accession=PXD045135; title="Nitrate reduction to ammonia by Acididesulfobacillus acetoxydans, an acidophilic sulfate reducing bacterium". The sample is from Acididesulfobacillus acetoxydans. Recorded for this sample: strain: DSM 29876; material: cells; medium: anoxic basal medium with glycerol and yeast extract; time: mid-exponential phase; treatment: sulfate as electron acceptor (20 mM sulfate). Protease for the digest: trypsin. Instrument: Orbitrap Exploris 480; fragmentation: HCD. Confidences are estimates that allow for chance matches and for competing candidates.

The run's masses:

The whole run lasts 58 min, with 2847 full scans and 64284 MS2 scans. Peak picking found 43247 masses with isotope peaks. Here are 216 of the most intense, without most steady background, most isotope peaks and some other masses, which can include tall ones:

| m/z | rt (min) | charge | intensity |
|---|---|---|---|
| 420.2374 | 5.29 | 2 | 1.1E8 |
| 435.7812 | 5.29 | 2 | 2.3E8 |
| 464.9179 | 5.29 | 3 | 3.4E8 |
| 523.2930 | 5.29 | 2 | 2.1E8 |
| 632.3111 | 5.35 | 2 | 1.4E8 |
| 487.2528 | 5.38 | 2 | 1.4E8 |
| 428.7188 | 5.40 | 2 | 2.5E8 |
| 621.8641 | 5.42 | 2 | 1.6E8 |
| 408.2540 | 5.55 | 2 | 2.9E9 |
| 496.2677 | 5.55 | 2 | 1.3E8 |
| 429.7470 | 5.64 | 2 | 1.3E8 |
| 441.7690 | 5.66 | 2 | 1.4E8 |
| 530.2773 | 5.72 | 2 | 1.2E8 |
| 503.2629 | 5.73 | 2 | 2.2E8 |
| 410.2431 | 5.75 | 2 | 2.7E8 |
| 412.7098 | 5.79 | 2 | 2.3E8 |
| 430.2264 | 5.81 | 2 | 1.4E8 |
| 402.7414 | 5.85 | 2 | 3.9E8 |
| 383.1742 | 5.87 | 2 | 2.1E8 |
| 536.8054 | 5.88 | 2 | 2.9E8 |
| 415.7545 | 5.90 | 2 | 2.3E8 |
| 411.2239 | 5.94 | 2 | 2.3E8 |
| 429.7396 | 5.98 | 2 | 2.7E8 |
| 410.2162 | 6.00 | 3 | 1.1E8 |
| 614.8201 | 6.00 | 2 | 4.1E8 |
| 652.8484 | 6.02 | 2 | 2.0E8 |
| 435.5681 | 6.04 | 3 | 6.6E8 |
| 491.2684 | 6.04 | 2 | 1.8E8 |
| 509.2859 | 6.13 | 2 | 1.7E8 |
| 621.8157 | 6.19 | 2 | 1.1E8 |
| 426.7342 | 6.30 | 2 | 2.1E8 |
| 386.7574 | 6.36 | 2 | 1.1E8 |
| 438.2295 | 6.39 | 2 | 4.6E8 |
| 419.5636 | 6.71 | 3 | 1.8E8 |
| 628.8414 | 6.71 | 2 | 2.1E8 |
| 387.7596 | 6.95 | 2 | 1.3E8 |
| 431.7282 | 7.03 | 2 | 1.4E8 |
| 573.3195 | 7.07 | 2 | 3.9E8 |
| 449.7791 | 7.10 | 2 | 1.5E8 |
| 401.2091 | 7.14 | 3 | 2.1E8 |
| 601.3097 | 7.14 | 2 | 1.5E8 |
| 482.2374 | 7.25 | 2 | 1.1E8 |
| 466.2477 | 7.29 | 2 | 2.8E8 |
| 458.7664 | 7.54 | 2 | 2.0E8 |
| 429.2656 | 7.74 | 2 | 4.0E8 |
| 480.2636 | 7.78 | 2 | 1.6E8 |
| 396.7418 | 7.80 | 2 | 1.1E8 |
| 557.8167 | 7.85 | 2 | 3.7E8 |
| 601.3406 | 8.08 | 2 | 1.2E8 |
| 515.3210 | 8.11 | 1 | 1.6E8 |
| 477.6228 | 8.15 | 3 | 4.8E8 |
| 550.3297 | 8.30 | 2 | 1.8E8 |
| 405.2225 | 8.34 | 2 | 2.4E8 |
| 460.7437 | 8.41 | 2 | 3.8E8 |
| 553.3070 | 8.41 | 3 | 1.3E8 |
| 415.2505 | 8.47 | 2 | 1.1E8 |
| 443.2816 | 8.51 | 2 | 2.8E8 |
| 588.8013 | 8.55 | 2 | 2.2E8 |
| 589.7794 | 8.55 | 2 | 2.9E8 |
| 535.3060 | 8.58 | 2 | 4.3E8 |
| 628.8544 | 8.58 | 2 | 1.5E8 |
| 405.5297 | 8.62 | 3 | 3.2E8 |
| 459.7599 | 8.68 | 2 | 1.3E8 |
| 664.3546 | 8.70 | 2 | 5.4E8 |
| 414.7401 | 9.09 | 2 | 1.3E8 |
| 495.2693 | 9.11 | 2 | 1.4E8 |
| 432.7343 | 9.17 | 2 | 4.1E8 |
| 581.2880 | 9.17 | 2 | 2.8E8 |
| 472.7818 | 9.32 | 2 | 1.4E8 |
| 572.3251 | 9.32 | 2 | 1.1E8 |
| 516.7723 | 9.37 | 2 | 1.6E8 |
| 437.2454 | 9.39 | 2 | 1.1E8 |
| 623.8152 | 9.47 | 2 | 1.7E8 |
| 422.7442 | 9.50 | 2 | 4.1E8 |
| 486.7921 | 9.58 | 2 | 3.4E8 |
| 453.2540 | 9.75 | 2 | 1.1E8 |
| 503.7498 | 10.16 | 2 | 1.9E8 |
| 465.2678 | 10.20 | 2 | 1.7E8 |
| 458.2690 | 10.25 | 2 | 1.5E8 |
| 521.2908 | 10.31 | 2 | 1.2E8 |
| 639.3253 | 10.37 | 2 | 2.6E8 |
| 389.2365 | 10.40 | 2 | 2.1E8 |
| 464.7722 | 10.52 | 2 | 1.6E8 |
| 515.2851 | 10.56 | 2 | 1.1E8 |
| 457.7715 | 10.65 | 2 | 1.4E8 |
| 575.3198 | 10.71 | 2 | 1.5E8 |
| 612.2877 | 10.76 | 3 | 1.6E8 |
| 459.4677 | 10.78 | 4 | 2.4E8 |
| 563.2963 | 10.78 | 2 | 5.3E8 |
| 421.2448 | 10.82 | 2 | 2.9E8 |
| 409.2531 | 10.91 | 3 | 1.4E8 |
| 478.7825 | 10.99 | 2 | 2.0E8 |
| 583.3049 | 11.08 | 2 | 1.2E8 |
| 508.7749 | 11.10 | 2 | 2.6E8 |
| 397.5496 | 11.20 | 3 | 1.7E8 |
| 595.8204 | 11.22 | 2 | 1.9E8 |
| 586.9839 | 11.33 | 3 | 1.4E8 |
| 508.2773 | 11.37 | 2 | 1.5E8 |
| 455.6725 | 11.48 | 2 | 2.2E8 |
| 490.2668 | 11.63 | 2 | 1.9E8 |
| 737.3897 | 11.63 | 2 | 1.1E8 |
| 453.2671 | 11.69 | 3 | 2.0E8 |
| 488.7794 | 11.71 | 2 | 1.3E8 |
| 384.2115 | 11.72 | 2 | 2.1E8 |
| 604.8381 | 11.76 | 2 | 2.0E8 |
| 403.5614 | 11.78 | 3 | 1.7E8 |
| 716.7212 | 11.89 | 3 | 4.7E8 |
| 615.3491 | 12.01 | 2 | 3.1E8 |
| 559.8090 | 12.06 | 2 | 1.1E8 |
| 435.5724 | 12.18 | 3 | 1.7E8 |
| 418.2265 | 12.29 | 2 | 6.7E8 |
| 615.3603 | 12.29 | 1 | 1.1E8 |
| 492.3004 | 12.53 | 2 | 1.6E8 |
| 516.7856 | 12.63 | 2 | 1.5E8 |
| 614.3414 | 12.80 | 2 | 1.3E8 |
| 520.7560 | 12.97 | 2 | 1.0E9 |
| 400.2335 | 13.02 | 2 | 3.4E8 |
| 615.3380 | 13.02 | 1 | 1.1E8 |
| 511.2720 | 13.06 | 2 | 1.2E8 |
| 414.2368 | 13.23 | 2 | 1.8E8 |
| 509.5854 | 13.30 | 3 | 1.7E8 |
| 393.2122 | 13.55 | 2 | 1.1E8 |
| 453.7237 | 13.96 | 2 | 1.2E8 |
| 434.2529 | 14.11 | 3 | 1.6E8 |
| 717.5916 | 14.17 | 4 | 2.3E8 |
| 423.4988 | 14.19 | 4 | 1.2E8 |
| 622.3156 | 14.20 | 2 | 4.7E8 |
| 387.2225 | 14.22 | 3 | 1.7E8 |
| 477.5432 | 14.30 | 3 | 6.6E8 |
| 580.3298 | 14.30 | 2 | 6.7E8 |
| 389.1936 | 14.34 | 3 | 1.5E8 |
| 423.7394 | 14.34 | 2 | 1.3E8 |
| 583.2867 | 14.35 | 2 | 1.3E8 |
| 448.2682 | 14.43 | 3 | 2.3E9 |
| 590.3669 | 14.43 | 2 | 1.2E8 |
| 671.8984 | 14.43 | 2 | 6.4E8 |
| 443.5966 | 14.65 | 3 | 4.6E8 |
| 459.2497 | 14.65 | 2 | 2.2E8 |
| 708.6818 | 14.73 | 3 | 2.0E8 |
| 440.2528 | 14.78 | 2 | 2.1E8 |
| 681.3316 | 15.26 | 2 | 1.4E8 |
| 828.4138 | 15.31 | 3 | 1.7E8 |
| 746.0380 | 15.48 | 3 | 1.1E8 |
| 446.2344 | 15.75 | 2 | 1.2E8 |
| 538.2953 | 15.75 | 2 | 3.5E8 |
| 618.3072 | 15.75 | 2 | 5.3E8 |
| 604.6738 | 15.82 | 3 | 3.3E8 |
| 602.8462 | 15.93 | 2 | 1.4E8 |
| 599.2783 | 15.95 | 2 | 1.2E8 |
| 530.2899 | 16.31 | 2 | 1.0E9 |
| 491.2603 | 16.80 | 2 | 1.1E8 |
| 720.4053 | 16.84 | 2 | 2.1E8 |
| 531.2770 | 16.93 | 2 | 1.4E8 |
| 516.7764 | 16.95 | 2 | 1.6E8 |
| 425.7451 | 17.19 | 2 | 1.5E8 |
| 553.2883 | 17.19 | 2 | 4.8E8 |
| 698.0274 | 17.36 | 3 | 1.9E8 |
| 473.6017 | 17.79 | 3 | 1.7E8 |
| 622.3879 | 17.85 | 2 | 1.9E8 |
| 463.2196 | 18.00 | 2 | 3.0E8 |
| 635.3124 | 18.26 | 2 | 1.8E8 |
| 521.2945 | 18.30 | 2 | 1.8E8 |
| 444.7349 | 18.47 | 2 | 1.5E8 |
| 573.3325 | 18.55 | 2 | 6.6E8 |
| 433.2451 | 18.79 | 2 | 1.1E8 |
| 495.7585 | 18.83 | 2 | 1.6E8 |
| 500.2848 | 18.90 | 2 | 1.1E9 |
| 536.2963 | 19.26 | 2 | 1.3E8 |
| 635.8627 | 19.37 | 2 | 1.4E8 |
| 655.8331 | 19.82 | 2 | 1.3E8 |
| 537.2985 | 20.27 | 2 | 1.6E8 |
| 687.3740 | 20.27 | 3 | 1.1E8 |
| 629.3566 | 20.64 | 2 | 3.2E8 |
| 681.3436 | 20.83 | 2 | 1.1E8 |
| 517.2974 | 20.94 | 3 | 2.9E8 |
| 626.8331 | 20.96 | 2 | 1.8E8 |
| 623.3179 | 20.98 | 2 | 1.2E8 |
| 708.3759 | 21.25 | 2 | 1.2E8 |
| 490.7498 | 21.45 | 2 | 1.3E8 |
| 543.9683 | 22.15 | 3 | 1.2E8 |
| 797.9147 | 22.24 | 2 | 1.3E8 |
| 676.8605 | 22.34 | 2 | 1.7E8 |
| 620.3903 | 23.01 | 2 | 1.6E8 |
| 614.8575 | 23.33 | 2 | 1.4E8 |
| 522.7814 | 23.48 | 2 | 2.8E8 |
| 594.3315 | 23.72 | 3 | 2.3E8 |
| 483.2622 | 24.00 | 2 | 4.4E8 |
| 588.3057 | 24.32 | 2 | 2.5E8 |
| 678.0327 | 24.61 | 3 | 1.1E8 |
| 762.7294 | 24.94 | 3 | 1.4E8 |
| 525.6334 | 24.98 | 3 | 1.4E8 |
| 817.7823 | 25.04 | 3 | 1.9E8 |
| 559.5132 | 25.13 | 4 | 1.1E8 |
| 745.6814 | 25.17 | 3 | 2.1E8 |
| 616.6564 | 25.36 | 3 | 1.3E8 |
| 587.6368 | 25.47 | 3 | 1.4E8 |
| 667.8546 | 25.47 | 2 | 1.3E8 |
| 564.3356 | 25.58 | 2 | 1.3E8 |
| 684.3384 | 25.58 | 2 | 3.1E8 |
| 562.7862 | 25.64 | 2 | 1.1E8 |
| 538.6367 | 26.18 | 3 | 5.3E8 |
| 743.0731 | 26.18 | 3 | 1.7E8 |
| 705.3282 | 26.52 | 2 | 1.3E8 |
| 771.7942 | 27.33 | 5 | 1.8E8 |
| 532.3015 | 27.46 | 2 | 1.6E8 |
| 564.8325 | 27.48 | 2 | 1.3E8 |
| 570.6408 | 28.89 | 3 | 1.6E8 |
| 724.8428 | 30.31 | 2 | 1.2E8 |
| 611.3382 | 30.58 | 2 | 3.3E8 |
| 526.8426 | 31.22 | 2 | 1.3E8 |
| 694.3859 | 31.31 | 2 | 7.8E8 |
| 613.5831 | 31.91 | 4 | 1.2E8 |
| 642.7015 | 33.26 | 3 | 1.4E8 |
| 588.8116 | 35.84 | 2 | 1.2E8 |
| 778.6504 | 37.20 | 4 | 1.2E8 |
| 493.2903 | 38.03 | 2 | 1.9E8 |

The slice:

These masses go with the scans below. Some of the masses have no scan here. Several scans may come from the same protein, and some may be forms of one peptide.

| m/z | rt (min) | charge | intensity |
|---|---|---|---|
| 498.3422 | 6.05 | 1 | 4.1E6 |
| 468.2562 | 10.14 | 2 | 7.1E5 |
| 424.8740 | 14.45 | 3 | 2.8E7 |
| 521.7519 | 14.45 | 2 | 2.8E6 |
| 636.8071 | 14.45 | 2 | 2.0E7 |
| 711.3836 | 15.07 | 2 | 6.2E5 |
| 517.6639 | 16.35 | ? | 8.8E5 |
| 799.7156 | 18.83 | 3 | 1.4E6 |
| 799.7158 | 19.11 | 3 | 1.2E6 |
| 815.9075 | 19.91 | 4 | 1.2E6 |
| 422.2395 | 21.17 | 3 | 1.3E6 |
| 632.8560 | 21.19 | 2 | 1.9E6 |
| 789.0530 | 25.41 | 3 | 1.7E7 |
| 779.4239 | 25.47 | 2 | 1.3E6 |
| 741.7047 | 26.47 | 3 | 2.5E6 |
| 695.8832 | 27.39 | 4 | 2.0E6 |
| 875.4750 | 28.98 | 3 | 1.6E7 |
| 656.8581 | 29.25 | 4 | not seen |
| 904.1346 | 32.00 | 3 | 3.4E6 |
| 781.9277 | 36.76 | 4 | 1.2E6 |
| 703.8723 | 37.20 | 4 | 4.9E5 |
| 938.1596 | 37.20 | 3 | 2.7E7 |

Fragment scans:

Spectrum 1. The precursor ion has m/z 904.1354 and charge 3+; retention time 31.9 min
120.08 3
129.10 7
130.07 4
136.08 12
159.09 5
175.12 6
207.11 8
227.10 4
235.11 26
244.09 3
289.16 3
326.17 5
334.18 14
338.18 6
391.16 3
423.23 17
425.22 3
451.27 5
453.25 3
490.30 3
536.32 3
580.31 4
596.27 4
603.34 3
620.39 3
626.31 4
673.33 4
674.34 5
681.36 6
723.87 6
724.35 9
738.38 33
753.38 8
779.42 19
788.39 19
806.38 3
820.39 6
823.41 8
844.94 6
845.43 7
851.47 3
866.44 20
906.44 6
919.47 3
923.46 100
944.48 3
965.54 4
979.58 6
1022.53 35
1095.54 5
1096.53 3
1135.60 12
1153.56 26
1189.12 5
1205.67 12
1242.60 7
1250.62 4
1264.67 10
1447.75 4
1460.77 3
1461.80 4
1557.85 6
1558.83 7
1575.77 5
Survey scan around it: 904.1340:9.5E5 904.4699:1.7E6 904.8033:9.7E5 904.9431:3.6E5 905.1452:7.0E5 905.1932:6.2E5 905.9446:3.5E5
Peak labels: 175.12: y1 +R, 338.18: y2 +Y, 451.27: y3 +I, 580.31: y4 +E, 681.36: y5 +T, 738.38: y6 +G, 866.44: y7 +Q, 923.46: y8 +G, 1022.53: y9 +V, 1135.60: y10 +L, 1264.67: y11 +E, 1460.77: y13 +PV, 1557.85: y14 +P, 779.42: y14++, 1189.12: y21++, 235.11: b2 +YA, 334.18: b3 +V, 596.27: b5 +FD, 823.41: b7 +QV, 1153.56: b10 +KSD, 1250.62: b11 +P, 674.34: b12++ +P, 723.87: b13++ +V, 1575.77: b14 +E, 788.39: b14++, 844.94: b15++ +L, 906.44: y8-NH3, 806.38: b7-NH3, 207.11: a2, 244.09: int(DQ), 326.17: int(PVE), 391.16: int(FDQ), 423.23: int(PPVE), 120.08: imm(F), 136.08: imm(Y), 845.43: b15++ 13C
Rank 1: YAVFDQVKSDPPVELVGQGTEIYR
Confidence in the match: near certain
Source protein: Alcohol dehydrogenase (DEACI_1273, A0A8S0X475)

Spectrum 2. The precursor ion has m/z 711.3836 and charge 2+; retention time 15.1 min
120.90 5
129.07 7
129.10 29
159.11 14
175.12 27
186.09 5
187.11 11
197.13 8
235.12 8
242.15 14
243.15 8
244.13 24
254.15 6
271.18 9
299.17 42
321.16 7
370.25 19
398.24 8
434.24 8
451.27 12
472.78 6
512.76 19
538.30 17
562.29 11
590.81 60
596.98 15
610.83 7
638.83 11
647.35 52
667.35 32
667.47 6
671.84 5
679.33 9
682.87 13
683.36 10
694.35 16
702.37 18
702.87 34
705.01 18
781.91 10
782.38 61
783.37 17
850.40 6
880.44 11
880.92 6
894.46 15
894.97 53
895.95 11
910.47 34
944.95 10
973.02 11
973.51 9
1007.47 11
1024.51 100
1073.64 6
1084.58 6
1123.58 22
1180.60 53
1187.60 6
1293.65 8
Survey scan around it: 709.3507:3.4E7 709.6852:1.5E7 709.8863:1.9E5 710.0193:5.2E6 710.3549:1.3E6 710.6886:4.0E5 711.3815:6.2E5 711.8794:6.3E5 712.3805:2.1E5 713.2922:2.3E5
Peak labels: 175.12: y1 +R, 451.27: y3 +LY, 538.30: y4 +S, 667.35: y5 +E, 782.38: y6 +D, 910.47: y7 +K, 1024.51: y8 +N, 512.76: y8++, 1123.58: y9 +V, 562.29: y9++, 1180.60: y10 +G, 590.81: y10++, 647.35: y11++ +L, 682.87: y12++ +A, 129.07: b2 +GA, 242.15: b3 +L, 299.17: b4 +G, 398.24: b5 +V, 1084.58: b11, 321.16: y2-NH3, 434.24: y3-NH3, 1007.47: y8-NH3, 638.83: y11-NH3++, 271.18: a4, 370.25: a5, 702.37: precursor-H2O++, 702.87: precursor-NH3++, 243.15: int(NK), 244.13: int(KD)
Rank 1: GALGVNKDESLYR
Confidence in the match: very likely
Source protein: Penicillinase repressor (DEACI_0898, A0A8S0XAQ8)

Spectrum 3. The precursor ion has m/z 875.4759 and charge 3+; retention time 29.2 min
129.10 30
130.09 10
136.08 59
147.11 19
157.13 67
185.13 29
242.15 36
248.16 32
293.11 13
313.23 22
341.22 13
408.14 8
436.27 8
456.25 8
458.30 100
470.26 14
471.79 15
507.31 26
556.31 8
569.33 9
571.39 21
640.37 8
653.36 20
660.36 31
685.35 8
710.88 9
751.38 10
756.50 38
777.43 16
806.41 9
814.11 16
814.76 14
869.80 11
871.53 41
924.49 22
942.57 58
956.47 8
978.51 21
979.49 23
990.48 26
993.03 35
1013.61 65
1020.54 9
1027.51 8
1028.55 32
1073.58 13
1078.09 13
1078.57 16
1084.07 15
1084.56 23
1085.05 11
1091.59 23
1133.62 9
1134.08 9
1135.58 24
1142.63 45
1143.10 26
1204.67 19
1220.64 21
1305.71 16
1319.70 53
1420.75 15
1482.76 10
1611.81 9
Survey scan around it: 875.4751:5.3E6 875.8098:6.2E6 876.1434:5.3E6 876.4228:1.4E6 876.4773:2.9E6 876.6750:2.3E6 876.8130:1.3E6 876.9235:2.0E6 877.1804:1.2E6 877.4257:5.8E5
Peak labels: 147.11: y1 +K, 248.16: y2 +T, 458.30: y4 +PL, 571.39: y5 +L, 756.50: y7 +GK, 871.53: y8 +D, 436.27: y8++, 942.57: y9 +A, 471.79: y9++, 1013.61: y10 +A, 507.31: y10++, 1305.71: y12 +YE, 653.36: y12++, 1420.75: y13 +D, 710.88: y13++, 924.49: y18++, 993.03: y19++ +H, 1028.55: y20++ +A, 1078.09: y21++ +V, 1220.64: y24++ +GVE, 185.13: b2 +AI, 242.15: b3 +G, 341.22: b4 +V, 470.26: b5 +E, 569.33: b6 +V, 640.37: b7 +A, 777.43: b8 +H, 978.51: b11 +GGS, 1091.59: b12 +I, 1204.67: b13 +L, 1319.70: b14 +D, 660.36: b14++, 1482.76: b15 +Y, 1611.81: b16 +E, 806.41: b16++, 1027.51: b21++, 1084.07: b22++ +L, 129.10: y1-H2O, 130.09: y1-NH3, 1134.08: y22-NH3++, 1073.58: b12-H2O, 157.13: a2, 313.23: a4, 869.80: precursor-NH3+++, 293.11: int(YE), 408.14: int(DYE), 136.08: imm(Y)
Rank 1: AIGVEVAHGGSILDYEAADGKLPLTK
Confidence in the match: near certain
Source protein: Alcohol dehydrogenase (DEACI_1273, A0A8S0X475)

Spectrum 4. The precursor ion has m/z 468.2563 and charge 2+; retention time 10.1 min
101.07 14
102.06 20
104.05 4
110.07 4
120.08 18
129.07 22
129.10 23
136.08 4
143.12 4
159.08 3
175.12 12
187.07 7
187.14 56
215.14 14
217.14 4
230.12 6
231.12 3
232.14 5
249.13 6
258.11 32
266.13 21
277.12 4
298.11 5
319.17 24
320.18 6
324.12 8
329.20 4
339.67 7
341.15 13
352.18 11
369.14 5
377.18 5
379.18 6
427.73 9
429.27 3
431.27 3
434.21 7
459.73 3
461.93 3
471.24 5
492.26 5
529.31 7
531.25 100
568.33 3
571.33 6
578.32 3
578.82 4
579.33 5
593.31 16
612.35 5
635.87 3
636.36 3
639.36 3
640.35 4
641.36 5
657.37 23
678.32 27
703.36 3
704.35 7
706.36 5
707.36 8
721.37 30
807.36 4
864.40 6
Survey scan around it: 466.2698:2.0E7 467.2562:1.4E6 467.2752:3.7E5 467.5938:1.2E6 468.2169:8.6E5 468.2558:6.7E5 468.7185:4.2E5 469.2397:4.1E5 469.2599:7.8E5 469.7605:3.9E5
Peak labels: 175.12: y1 +R, 232.14: y2 +G, 379.18: y3 +M(ox), 492.26: y4 +L, 593.31: y5 +T, 721.37: y6 +Q, 215.14: b2 +TI, 529.31: y5-CH4SO, 657.37: y6-CH4SO, 703.36: y6-H2O, 704.35: y6-NH3, 352.18: y6-H2O++, 187.14: a2, 101.07: imm(Q), 104.05: imm(M)
Rank 1: TIQTLM(ox)GR
Confidence in the match: near certain
Source protein: Penicillinase repressor (DEACI_0898, A0A8S0XAQ8)
Probable second peptide in the scan: AGEFPDGSR (2+, m/z 468.22): 129.07: b2, 258.11: b3, 319.17: y3, 531.25: y5, 678.32: y6, 807.36: y7

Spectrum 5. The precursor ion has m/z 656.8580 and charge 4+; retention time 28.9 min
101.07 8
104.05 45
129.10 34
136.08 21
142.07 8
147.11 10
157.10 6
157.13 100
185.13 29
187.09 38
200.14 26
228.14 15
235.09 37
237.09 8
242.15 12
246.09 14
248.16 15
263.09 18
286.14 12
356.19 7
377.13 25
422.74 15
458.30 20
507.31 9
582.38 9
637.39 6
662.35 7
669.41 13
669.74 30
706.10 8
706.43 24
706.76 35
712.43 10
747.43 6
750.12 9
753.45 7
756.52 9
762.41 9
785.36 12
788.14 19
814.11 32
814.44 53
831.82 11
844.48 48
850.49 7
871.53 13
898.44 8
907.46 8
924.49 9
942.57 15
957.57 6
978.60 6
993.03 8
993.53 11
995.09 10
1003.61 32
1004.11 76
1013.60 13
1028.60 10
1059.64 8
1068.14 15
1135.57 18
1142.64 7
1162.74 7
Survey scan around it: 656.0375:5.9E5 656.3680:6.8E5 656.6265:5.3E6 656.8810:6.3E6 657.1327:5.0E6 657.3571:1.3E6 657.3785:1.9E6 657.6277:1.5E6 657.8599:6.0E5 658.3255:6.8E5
The same neutral mass as scan 3, in a different charge state and at about the same time. Shared peaks include that scan's y2, y4, y8, y9, y10, y10++, y18++ and y19++.
Peak labels: 147.11: y1 +K, 248.16: y2 +T, 458.30: y4 +PL, 871.53: y8, 942.57: y9 +A, 1013.60: y10 +A, 507.31: y10++, 1142.64: y11 +E, 924.49: y18++, 993.03: y19++ +H, 662.35: y19+++, 814.11: y24+++, 185.13: b2 +AI, 242.15: b3 +G, 129.10: y1-H2O, 157.13: a2, 286.14: int(GVE), 136.08: imm(Y), 814.44: y24+++ 13C, 993.53: y19++ 13C
Rank 1: AIGVEVAHGGSILDYEAADGKLPLTK
Confidence in the match: very likely
Source protein: Alcohol dehydrogenase (DEACI_1273, A0A8S0X475)

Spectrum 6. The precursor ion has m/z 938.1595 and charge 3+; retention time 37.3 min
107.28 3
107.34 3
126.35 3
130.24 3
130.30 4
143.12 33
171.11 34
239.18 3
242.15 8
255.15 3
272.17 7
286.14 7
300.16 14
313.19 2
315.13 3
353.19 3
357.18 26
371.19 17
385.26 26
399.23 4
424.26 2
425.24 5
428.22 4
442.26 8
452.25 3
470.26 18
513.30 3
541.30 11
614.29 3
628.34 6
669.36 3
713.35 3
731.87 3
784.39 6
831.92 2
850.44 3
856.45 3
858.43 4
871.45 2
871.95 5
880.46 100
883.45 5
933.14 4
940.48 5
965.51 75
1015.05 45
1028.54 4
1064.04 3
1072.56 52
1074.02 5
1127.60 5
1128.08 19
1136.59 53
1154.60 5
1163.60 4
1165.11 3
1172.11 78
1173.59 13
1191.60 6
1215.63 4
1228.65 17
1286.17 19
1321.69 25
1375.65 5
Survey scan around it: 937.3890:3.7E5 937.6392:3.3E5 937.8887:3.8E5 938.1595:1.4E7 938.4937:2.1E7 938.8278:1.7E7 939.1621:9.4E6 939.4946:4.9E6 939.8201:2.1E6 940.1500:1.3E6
Peak labels: 272.17: y2 +PR, 385.26: y3 +I, 628.34: y5 +QD, 858.43: y7 +TE, 1028.54: y9 +GI, 1191.60: y10 +Y, 731.87: y12++ +RD, 831.92: y14++ +SL, 880.46: y15++ +P, 965.51: y17++ +GI, 1015.05: y18++ +V, 1072.56: y19++ +D, 1136.59: y20++ +Q, 1172.11: y21++ +A, 1228.65: y22++ +L, 1286.17: y23++ +D, 1321.69: y24++ +A, 171.11: b2 +AV, 242.15: b3 +A, 357.18: b4 +D, 470.26: b5 +L, 541.30: b6 +A, 669.36: b7 +Q, 784.39: b8 +D, 883.45: b9 +V, 940.48: b10 +G, 255.15: y2-NH3, 1173.59: y10-H2O, 871.45: y15-H2O++, 871.95: y15-NH3++, 1064.04: y19-NH3++, 1128.08: y20-NH3++, 1163.60: y21-NH3++, 452.25: b5-H2O, 143.12: a2, 286.14: int(VAD), 300.16: int(ADL), 313.19: int(LAQ), 315.13: int(AQD), 371.19: int(ADLA), 399.23: int(VADL), 428.22: int(DLAQ)
Rank 1: AVADLAQDVGIPSLRDYGITEQDIPR
Confidence in the match: near certain
Source protein: Alcohol dehydrogenase (DEACI_1273, A0A8S0X475)

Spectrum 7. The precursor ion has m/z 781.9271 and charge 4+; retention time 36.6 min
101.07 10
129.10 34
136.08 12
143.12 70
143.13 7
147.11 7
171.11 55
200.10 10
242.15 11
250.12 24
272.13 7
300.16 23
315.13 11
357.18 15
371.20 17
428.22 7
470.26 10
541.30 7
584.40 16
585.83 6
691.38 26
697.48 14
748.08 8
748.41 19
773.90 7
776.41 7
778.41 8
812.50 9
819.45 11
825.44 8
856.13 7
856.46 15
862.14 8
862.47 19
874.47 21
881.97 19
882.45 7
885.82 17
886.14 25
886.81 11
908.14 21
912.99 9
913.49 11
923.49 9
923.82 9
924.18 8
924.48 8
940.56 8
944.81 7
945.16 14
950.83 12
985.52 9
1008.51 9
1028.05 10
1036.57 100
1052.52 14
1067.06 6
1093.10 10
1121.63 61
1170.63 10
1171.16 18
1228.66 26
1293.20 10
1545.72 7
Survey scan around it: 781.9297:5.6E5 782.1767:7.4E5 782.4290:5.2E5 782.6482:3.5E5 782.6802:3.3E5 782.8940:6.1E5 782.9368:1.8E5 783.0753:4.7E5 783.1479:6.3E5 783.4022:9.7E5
Compared with scan 6, this peptide measures about 312.22 Da heavier. Recurring here: that scan's b2, b3, b4, b5 and b6. Shifted by that mass, divided by the ion's charge: that scan's y2 to 584.40 (y5 here), y3 to 697.48 (y6 here), y5 to 940.56 (y8 here), y7 to 1170.63 (y10 here), y15++ to 1036.57 (y18++ here).
Peak labels: 147.11: y1 +K, 584.40: y5, 697.48: y6 +I, 812.50: y7 +D, 940.56: y8 +Q, 1170.63: y10 +TE, 585.83: y10++, 1036.57: y18++, 691.38: y18+++, 1093.10: y19++ +I, 1121.63: y20++ +G, 748.08: y20+++, 1171.16: y21++ +V, 1228.66: y22++ +D, 819.45: y22+++, 862.14: y23+++ +Q, 885.82: y24+++ +A, 923.49: y25+++ +L, 985.52: y27+++ +AD, 171.11: b2 +AV, 242.15: b3 +A, 357.18: b4 +D, 470.26: b5 +L, 541.30: b6 +A, 129.10: y1-H2O, 1028.05: y18-NH3++, 143.12: a2, 200.10: int(AQ), 272.13: int(DVG), 300.16: int(ADL), 315.13: int(AQD), 371.20: int(ADLA), 428.22: int(DLAQ), 101.07: imm(Q), 136.08: imm(Y), 748.41: y20+++ 13C, 862.47: y23+++ 13C
Rank 1: AVADLAQDVGIPSLRDYGITEQDIPRLAK
Confidence in the match: near certain
Source protein: Alcohol dehydrogenase (DEACI_1273, A0A8S0X475)

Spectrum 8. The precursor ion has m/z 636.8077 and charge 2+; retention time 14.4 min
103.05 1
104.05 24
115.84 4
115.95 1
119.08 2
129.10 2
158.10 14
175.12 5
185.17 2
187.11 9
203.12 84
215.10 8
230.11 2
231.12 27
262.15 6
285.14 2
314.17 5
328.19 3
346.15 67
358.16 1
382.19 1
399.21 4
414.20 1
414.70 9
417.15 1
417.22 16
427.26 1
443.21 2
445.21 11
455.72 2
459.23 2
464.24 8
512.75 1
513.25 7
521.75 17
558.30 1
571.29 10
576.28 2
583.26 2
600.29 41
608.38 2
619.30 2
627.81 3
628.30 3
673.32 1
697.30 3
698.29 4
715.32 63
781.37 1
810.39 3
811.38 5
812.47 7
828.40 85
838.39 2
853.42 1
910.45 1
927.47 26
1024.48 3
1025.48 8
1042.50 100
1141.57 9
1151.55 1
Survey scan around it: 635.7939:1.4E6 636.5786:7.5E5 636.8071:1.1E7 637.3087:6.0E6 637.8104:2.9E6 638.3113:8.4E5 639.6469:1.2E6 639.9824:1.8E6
Peak labels: 175.12: y1 +R, 262.15: y2 +S, 399.21: y3 +H, 513.25: y4 +N, 600.29: y5 +S, 715.32: y6 +D, 358.16: y6++, 828.40: y7 +L, 414.70: y7++, 927.47: y8 +V, 464.24: y8++, 1042.50: y9 +D, 521.75: y9++, 1141.57: y10 +V, 571.29: y10++, 231.12: b2 +MV, 346.15: b3 +D, 445.21: b4 +V, 558.30: b5 +L, 673.32: b6 +D, 382.19: y3-NH3, 583.26: y5-NH3, 697.30: y6-H2O, 698.29: y6-NH3, 810.39: y7-H2O, 811.38: y7-NH3, 910.45: y8-NH3, 455.72: y8-NH3++, 1024.48: y9-H2O, 1025.48: y9-NH3, 512.75: y9-H2O++, 203.12: a2, 417.22: a4, 628.30: precursor-NH3++, 187.11: int(VD-CO), 215.10: int(VD), 314.17: int(VDV), 328.19: int(DVL), 427.26: int(VDVL), 443.21: int(DVLD), 104.05: imm(M)
Rank 1: MVDVLDSNHSR
Confidence in the match: near certain
Source protein: Alcohol dehydrogenase (DEACI_1273, A0A8S0X475)

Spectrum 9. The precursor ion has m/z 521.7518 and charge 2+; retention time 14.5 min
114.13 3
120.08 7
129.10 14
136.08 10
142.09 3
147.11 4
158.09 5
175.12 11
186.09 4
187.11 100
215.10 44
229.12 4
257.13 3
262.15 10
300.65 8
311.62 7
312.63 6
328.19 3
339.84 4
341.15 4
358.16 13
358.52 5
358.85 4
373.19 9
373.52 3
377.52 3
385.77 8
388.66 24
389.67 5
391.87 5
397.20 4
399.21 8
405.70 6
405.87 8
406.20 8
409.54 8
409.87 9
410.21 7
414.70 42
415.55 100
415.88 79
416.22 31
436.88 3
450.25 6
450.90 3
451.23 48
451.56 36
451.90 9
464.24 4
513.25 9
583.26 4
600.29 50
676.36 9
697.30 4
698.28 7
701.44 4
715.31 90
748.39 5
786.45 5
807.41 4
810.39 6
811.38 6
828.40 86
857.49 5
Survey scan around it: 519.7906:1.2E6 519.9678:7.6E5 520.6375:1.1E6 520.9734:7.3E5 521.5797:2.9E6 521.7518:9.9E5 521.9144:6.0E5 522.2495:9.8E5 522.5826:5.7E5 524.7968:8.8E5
Relative to scan 8, this peptide measures about 230.11 Da lighter. The two peak together, so the shorter may have broken off the longer in the ion source. The peaks in common include that scan's y3, y4, y5, y6, y6++, y7, y7++ and y8++. Moved by the same mass: that scan's b4 to 215.10 (b2 here), b5 to 328.19 (b3 here).
Peak labels: 175.12: y1 +R, 262.15: y2 +S, 399.21: y3 +H, 513.25: y4 +N, 257.13: y4++, 600.29: y5 +S, 300.65: y5++, 715.31: y6 +D, 358.16: y6++, 828.40: y7 +L, 414.70: y7++, 464.24: y8++ +V, 215.10: b2 +DV, 328.19: b3 +L, 158.09: y1-NH3, 583.26: y5-NH3, 697.30: y6-H2O, 698.28: y6-NH3, 810.39: y7-H2O, 811.38: y7-NH3, 405.70: y7-H2O++, 187.11: a2, 229.12: int(LD)
Rank 1: DVLDSNHSR
Confidence in the match: near certain
Source protein: Alcohol dehydrogenase (DEACI_1273, A0A8S0X475)

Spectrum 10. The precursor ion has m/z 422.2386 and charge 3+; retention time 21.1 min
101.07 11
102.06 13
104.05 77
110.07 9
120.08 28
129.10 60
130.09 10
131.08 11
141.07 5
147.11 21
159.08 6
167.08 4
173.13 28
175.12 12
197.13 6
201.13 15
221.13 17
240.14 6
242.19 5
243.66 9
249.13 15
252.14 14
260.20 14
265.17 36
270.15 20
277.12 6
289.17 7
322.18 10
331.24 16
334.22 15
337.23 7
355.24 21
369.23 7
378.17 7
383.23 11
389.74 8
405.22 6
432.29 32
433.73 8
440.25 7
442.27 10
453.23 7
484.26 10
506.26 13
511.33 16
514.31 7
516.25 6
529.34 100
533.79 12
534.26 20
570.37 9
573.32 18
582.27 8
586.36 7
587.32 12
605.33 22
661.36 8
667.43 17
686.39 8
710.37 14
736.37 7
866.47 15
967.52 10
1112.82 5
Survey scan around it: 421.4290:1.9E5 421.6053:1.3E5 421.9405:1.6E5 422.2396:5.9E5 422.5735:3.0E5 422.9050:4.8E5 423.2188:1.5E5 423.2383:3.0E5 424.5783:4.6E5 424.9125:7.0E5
Peak labels: 147.11: y1 +K, 260.20: y2 +I, 331.24: y3 +A, 432.29: y4 +T, 529.34: y5 +P, 265.17: y5++, 605.33: b5, 736.37: b6 +M, 129.10: y1-H2O, 130.09: y1-NH3, 242.19: y2-H2O, 511.33: y5-H2O, 322.18: y6-NH3++, 587.32: b5-H2O, 221.13: int(TF-CO), 249.13: int(TF), 252.14: int(PTA-H2O), 270.15: int(PTA), 277.12: int(FE), 378.17: int(TFE), 383.23: int(PTAI), 506.26: int(KTFE), 102.06: imm(E), 104.05: imm(M), 120.08: imm(F)
Rank 1: VKTFEMPTAIK
Confidence in the match: near certain
Source protein: Alcohol dehydrogenase (DEACI_1273, A0A8S0X475)

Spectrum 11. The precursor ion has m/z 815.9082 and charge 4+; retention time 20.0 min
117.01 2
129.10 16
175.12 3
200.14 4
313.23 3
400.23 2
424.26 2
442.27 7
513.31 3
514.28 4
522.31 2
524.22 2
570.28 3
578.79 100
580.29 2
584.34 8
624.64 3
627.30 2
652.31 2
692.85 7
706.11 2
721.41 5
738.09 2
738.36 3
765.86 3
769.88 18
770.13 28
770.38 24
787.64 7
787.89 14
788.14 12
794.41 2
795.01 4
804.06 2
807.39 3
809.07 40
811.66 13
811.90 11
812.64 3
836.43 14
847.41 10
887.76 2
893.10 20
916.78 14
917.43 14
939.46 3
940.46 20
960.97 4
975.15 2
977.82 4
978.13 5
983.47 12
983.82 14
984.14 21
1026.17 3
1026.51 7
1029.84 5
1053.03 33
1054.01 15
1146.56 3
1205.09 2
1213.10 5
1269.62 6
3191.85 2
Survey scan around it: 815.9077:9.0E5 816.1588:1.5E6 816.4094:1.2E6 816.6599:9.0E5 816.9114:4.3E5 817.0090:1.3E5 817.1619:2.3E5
Peak labels: 175.12: y1 +R, 522.31: y4 +AIY, 514.28: y8++, 578.79: y9++ +E, 692.85: y11++ +ID, 1213.10: y20++, 809.07: y20+++, 847.41: y21+++ +D, 893.10: y22+++ +H, 916.78: y23+++ +A, 940.46: y24+++ +A, 983.47: y25+++ +E, 1026.17: y26+++ +K, 769.88: y26++++, 787.64: y27++++ +A, 313.23: b3 +LAK, 442.27: b4 +E, 513.31: b5 +A, 584.34: b6 +A, 721.41: b7 +H, 836.43: b8 +D, 1053.03: b19++, 975.15: b26+++, 570.28: y9-NH3++, 627.30: y10-H2O++, 424.26: b4-H2O, 794.41: b15-H2O++, 811.66: precursor-NH3++++, 200.14: int(AK), 400.23: int(AKEA), 770.13: y26++++ 13C, 770.38: y26++++ 13C2, 787.89: y27++++ 13C, 788.14: y27++++ 13C2, 811.90: precursor-NH3++++ 13C, 1026.51: y26+++ 13C
Rank 1: LAKEAAHDPQTVENTRDIDERGYEAIYR
Confidence in the match: very likely
Source protein: Alcohol dehydrogenase (DEACI_1273, A0A8S0X475)

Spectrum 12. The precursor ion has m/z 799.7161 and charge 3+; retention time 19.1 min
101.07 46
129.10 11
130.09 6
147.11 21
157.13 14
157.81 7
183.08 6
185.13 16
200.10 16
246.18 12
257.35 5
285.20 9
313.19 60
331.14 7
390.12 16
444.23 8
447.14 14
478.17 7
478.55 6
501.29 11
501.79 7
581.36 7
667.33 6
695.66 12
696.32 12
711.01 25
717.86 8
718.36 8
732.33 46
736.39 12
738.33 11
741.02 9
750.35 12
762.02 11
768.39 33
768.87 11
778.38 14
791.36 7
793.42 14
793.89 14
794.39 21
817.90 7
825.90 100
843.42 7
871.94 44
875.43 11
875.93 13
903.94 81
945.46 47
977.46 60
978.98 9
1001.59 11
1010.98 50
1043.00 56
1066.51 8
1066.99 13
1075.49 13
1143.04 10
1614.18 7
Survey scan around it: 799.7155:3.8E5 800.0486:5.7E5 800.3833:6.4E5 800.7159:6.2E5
Peak labels: 147.11: y1 +K, 246.18: y2 +V, 1001.59: y10, 501.29: y10++, 717.86: y14++, 768.39: y15++ +T, 825.90: y16++ +D, 875.43: y17++ +V, 903.94: y18++ +G, 977.46: y19++ +M(ox), 1043.00: y20++ +M, 695.66: y20+++, 762.02: y22+++ +AQ, 185.13: b2 +IA, 313.19: b3 +Q, 444.23: b4 +M, 129.10: y1-H2O, 130.09: y1-NH3, 736.39: y15-CH4SO++, 793.89: y16-CH4SO++, 871.94: y18-CH4SO++, 945.46: y19-CH4SO++, 1010.98: y20-CH4SO++, 157.13: a2, 285.20: a3, 778.38: precursor-CH4SO+++, 200.10: int(GAA), 331.14: int(AQM), 101.07: imm(Q), 718.36: y14++ 13C, 794.39: y16-CH4SO++ 13C, 875.93: y17++ 13C
Rank 1: IAQMM(ox)GVDTNGM(ox)DERGAALSAVK
Confidence in the match: near certain
Source protein: Alcohol dehydrogenase (DEACI_1273, A0A8S0X475)

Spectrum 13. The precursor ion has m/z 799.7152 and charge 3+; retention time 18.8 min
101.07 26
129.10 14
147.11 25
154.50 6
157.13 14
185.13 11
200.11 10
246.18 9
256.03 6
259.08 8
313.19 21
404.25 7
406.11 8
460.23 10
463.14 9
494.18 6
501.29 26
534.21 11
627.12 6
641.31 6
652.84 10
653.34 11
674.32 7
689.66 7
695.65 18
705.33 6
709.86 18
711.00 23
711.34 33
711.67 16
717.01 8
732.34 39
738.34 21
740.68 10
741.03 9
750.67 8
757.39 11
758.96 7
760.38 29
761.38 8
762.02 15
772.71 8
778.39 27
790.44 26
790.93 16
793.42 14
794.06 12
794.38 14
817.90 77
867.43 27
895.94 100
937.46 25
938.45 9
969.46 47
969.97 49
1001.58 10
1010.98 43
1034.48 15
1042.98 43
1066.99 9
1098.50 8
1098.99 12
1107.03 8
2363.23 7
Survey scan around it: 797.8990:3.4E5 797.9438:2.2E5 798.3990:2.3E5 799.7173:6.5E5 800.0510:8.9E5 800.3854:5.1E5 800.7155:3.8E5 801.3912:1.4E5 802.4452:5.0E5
The same precursor as scan 12 and at about the same time. A modification may sit on another residue here, which would move the fragments between the two sites. Shared peaks include that scan's b3, y1, y2, y10, y10++, y20++, y20+++ and y22+++.
Peak labels: 147.11: y1 +K, 246.18: y2 +V, 404.25: y4 +SA, 1001.58: y10, 501.29: y10++, 652.84: y13++ +GMD, 709.86: y14++ +N, 760.38: y15++ +T, 817.90: y16++ +D, 867.43: y17++ +V, 895.94: y18++ +G, 969.46: y19++ +M(ox), 1042.98: y20++ +M(ox), 695.65: y20+++, 738.34: y21+++ +Q, 762.02: y22+++ +A, 185.13: b2 +IA, 313.19: b3 +Q, 460.23: b4 +M(ox), 129.10: y1-H2O, 937.46: y19-CH4SO++, 1010.98: y20-CH4SO++, 1098.50: y21-NH3++, 157.13: a2, 778.39: precursor-CH4SO+++, 200.11: int(AQ), 101.07: imm(Q), 653.34: y13++ 13C
Rank 1: IAQM(ox)M(ox)GVDTNGMDERGAALSAVK
Confidence in the match: near certain
Source protein: Alcohol dehydrogenase (DEACI_1273, A0A8S0X475)

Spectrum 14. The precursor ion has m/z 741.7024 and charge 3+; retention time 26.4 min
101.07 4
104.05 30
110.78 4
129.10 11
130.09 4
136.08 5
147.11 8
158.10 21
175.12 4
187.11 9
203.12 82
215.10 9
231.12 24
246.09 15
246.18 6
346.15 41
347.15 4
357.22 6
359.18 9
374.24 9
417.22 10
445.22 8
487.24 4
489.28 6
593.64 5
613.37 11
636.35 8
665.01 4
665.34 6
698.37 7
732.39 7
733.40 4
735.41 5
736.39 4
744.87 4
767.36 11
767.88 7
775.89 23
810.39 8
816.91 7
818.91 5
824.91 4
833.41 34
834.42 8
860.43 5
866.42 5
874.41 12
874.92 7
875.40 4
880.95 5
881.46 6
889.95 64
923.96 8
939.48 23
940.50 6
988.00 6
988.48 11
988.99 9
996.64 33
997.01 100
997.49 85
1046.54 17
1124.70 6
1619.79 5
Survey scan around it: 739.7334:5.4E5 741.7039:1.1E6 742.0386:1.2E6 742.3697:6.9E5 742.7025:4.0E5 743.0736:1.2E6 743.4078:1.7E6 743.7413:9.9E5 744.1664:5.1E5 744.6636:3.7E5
Against scan 8, this peptide measures about 950.48 Da heavier. The peaks in common include scan 8's b2, b3 and b4. Moved by the same mass, divided by the ion's charge: that scan's y6++ to 833.41 (y14++ here), y7++ to 889.95 (y15++ here), y8++ to 939.48 (y16++ here), y9++ to 997.01 (y17++ here), y10++ to 1046.54 (y18++ here).
Peak labels: 147.11: y1 +K, 246.18: y2 +V, 374.24: y3 +Q, 489.28: y4 +D, 636.35: y5 +F, 735.41: y6 +V, 732.39: y12++, 775.89: y13++ +S, 833.41: y14++ +D, 889.95: y15++ +L, 939.48: y16++ +V, 997.01: y17++ +D, 1046.54: y18++ +V, 231.12: b2 +MV, 346.15: b3 +D, 445.22: b4 +V, 874.41: b8, 744.87: b13++, 129.10: y1-H2O, 130.09: y1-NH3, 357.22: y3-NH3, 824.91: y14-NH3++, 880.95: y15-H2O++, 988.00: y17-H2O++, 988.48: y17-NH3++, 203.12: a2, 417.22: a4, 187.11: int(VD-CO), 215.10: int(VD), 101.07: imm(Q), 104.05: imm(M), 136.08: imm(Y), 881.46: y15-H2O++ 13C
Rank 1: MVDVLDSNHSRYAVFDQVK
Confidence in the match: near certain
Source protein: Alcohol dehydrogenase (DEACI_1273, A0A8S0X475)

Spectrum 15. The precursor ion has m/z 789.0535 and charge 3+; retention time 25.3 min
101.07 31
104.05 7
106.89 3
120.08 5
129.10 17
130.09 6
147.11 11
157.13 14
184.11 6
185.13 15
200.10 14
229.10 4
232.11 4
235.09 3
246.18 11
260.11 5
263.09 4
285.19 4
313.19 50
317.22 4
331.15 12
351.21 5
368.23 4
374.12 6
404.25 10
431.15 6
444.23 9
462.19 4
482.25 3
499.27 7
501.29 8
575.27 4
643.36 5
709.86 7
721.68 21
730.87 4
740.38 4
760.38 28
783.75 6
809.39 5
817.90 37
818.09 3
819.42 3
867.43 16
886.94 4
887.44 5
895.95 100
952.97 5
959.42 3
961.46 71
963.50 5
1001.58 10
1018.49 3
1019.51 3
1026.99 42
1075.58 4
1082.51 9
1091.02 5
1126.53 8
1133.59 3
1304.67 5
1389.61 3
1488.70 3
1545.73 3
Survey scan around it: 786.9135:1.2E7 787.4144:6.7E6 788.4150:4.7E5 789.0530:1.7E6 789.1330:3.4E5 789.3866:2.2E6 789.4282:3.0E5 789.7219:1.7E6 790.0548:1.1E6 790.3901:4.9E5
Compared with scan 13, this peptide measures about 31.99 Da lighter. The peaks in common include that scan's y4, y10, y10++, y14++, y15++, y16++, y17++ and y18++. Shifted by that mass, divided by the ion's charge: scan 13's y20++ to 1026.99.
Peak labels: 147.11: y1 +K, 246.18: y2 +V, 317.22: y3 +A, 404.25: y4 +S, 1001.58: y10, 501.29: y10++, 1304.67: y13 +GMD, 709.86: y14++ +N, 760.38: y15++ +T, 817.90: y16++ +D, 867.43: y17++ +V, 895.95: y18++ +G, 961.46: y19++ +M, 1026.99: y20++ +M, 1091.02: y21++ +Q, 1126.53: y22++ +A, 185.13: b2 +IA, 313.19: b3 +Q, 444.23: b4 +M, 575.27: b5 +M, 129.10: y1-H2O, 130.09: y1-NH3, 886.94: y18-H2O++, 157.13: a2, 285.19: a3, 200.10: int(AQ), 232.11: int(QM-CO), 235.09: int(MM-CO), 260.11: int(QM), 263.09: int(MM), 331.15: int(AQM), 462.19: int(AQMM), 101.07: imm(Q), 104.05: imm(M), 887.44: y18-H2O++ 13C
Rank 1: IAQMMGVDTNGMDERGAALSAVK
Confidence in the match: near certain
Source protein: Alcohol dehydrogenase (DEACI_1273, A0A8S0X475)

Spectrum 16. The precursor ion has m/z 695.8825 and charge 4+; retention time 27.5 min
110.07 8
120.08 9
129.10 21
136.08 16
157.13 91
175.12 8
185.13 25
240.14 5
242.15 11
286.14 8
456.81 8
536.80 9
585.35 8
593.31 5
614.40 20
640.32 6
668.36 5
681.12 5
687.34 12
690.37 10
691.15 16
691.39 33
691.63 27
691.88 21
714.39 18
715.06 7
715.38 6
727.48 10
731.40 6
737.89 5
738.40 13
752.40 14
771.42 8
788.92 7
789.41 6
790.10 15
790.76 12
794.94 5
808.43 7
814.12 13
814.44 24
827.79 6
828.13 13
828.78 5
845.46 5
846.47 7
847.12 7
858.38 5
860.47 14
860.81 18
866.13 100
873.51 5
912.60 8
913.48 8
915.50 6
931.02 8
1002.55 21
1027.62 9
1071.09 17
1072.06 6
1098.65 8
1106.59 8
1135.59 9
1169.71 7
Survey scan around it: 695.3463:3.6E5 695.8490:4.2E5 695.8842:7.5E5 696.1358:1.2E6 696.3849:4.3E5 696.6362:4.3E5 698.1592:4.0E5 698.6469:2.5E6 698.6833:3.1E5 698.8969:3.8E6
Compared with scan 3, this peptide measures about 156.10 Da heavier. Recurring here: that scan's b2 and b3. Shifted by that mass: scan 3's y4 to 614.40 (y5 here), y5 to 727.48 (y6 here), y7 to 912.60 (y8 here), y8 to 1027.62 (y9 here), y9 to 1098.65 (y10 here).
Peak labels: 175.12: y1 +R, 614.40: y5, 727.48: y6 +L, 912.60: y8 +GK, 456.81: y8++, 1027.62: y9 +D, 1098.65: y10 +A, 1169.71: y11 +A, 585.35: y11++, 731.40: y13++ +YE, 788.92: y14++ +D, 845.46: y15++ +L, 1002.55: y19++, 1071.09: y20++ +H, 714.39: y20+++, 1106.59: y21++ +A, 847.12: y24+++ +VEV, 866.13: y25+++ +G, 185.13: b2 +AI, 242.15: b3 +G, 157.13: a2, 691.39: precursor-H2O++++, 691.63: precursor-NH3++++, 286.14: int(GVE), 110.07: imm(H), 136.08: imm(Y), 691.88: precursor-NH3++++ 13C
Rank 1: AIGVEVAHGGSILDYEAADGKLPLTKR
Confidence in the match: near certain
Source protein: Alcohol dehydrogenase (DEACI_1273, A0A8S0X475)

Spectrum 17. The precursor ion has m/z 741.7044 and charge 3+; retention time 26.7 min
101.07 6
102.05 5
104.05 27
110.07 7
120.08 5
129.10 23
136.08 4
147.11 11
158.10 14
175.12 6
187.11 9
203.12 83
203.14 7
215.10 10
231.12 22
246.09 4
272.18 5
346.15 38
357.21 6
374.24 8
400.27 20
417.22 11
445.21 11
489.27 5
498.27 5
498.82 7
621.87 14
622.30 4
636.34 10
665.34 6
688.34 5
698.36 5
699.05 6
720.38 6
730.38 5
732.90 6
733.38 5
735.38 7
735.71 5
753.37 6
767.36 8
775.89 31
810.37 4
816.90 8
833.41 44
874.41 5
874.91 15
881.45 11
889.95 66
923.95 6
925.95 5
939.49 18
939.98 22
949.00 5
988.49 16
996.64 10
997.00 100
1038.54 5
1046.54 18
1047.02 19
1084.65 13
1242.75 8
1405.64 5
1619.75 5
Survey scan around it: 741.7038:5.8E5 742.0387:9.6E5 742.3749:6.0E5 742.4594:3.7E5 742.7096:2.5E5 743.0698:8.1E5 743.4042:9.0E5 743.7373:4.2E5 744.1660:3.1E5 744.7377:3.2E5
Same precursor as scan 14 and at about the same time. Recurring here: scan 14's y4, y5, y13++, y14++, y15++, y16++, y17++ and y18++.
Peak labels: 147.11: y1 +K, 374.24: y3 +QV, 489.27: y4 +D, 636.34: y5 +F, 775.89: y13++, 833.41: y14++ +D, 889.95: y15++ +L, 939.49: y16++ +V, 997.00: y17++ +D, 1046.54: y18++ +V, 231.12: b2 +MV, 346.15: b3 +D, 445.21: b4 +V, 874.41: b8, 129.10: y1-H2O, 357.21: y3-NH3, 988.49: y17-NH3++, 203.12: a2, 417.22: a4, 735.71: precursor-H2O+++, 187.11: int(VD-CO), 215.10: int(VD), 101.07: imm(Q), 104.05: imm(M), 110.07: imm(H), 120.08: imm(F), 136.08: imm(Y)
Rank 1: MVDVLDSNHSRYAVFDQVK
Confidence in the match: near certain
Source protein: Alcohol dehydrogenase (DEACI_1273, A0A8S0X475)

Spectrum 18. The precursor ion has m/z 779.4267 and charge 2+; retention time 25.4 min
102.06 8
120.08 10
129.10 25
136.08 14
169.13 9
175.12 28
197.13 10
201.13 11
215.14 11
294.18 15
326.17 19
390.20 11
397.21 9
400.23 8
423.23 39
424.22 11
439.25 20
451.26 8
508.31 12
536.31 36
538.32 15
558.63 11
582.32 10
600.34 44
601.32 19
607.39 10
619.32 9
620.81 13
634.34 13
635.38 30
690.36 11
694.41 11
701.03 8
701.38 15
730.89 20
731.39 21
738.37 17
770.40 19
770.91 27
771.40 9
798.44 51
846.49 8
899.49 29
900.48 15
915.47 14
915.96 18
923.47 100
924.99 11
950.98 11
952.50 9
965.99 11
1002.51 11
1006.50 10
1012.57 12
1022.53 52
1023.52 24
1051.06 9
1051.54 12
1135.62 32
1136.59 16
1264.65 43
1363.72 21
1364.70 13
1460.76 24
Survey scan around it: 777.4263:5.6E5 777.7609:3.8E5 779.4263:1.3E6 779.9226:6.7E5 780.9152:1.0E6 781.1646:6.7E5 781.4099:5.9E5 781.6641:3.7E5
Compared with scan 1, this peptide measures about 1152.55 Da lighter. Recurring here: that scan's y1, y3, y6, y8, y9, y10, y11 and y13. Shifted by that mass: that scan's b14 to 423.23 (b4 here).
Peak labels: 175.12: y1 +R, 451.26: y3 +IY, 738.37: y6 +GTE, 923.47: y8 +GQ, 1022.53: y9 +V, 1135.62: y10 +L, 1264.65: y11 +E, 1363.72: y12 +V, 1460.76: y13 +P, 730.89: y13++, 294.18: b3 +PPV, 423.23: b4 +E, 536.31: b5 +L, 635.38: b6 +V, 508.31: a5, 770.40: precursor-H2O++, 770.91: precursor-NH3++, 169.13: int(PV-CO), 197.13: int(PV), 326.17: int(PVE), 538.32: int(PVELV), 102.06: imm(E), 136.08: imm(Y), 731.39: y13++ 13C
Rank 1: PPVELVGQGTEIYR
Confidence in the match: near certain
Source protein: Alcohol dehydrogenase (DEACI_1273, A0A8S0X475)

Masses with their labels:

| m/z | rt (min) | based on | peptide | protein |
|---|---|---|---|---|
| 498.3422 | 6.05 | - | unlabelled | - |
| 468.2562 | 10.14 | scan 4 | TIQTLM(ox)GR | Penicillinase repressor (A0A8S0XAQ8) |
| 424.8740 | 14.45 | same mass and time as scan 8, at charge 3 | MVDVLDSNHSR | Alcohol dehydrogenase (A0A8S0X475) |
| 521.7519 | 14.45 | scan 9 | DVLDSNHSR | Alcohol dehydrogenase (A0A8S0X475) |
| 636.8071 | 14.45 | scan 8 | MVDVLDSNHSR | Alcohol dehydrogenase (A0A8S0X475) |
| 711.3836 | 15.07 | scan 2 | GALGVNKDESLYR | Penicillinase repressor (A0A8S0XAQ8) |
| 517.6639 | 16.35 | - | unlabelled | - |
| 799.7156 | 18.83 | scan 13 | IAQM(ox)M(ox)GVDTNGMDERGAALSAVK | Alcohol dehydrogenase (A0A8S0X475) |
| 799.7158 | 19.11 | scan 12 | IAQMM(ox)GVDTNGM(ox)DERGAALSAVK | Alcohol dehydrogenase (A0A8S0X475) |
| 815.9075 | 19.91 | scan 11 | LAKEAAHDPQTVENTRDIDERGYEAIYR | Alcohol dehydrogenase (A0A8S0X475) |
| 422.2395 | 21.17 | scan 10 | VKTFEMPTAIK | Alcohol dehydrogenase (A0A8S0X475) |
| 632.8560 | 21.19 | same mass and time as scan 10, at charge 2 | VKTFEMPTAIK | Alcohol dehydrogenase (A0A8S0X475) |
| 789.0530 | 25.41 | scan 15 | IAQMMGVDTNGMDERGAALSAVK | Alcohol dehydrogenase (A0A8S0X475) |
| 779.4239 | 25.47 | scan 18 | PPVELVGQGTEIYR | Alcohol dehydrogenase (A0A8S0X475) |
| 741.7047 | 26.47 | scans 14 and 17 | MVDVLDSNHSRYAVFDQVK | Alcohol dehydrogenase (A0A8S0X475) |
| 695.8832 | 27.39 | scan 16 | AIGVEVAHGGSILDYEAADGKLPLTKR | Alcohol dehydrogenase (A0A8S0X475) |
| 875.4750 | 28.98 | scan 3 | AIGVEVAHGGSILDYEAADGKLPLTK | Alcohol dehydrogenase (A0A8S0X475) |
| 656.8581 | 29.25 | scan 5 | AIGVEVAHGGSILDYEAADGKLPLTK | Alcohol dehydrogenase (A0A8S0X475) |
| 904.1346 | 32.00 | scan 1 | YAVFDQVKSDPPVELVGQGTEIYR | Alcohol dehydrogenase (A0A8S0X475) |
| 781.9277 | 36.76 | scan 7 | AVADLAQDVGIPSLRDYGITEQDIPRLAK | Alcohol dehydrogenase (A0A8S0X475) |
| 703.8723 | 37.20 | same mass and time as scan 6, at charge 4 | AVADLAQDVGIPSLRDYGITEQDIPR | Alcohol dehydrogenase (A0A8S0X475) |
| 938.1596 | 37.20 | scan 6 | AVADLAQDVGIPSLRDYGITEQDIPR | Alcohol dehydrogenase (A0A8S0X475) |

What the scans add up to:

- Scans 1, 3, 5, 6, 7, 8, 9, 10, 11, 12, 13, 14, 15, 16, 17 and 18: 12 peptides of Alcohol dehydrogenase (DEACI_1273, A0A8S0X475). These scans cover residues 9-19, 57-91, 112-138 and 312-388 of its 392 residues.
- Scans 2 and 4: 2 peptides of Penicillinase repressor (DEACI_0898, A0A8S0XAQ8). These scans cover residues 44-51 and 56-68 of its 125 residues.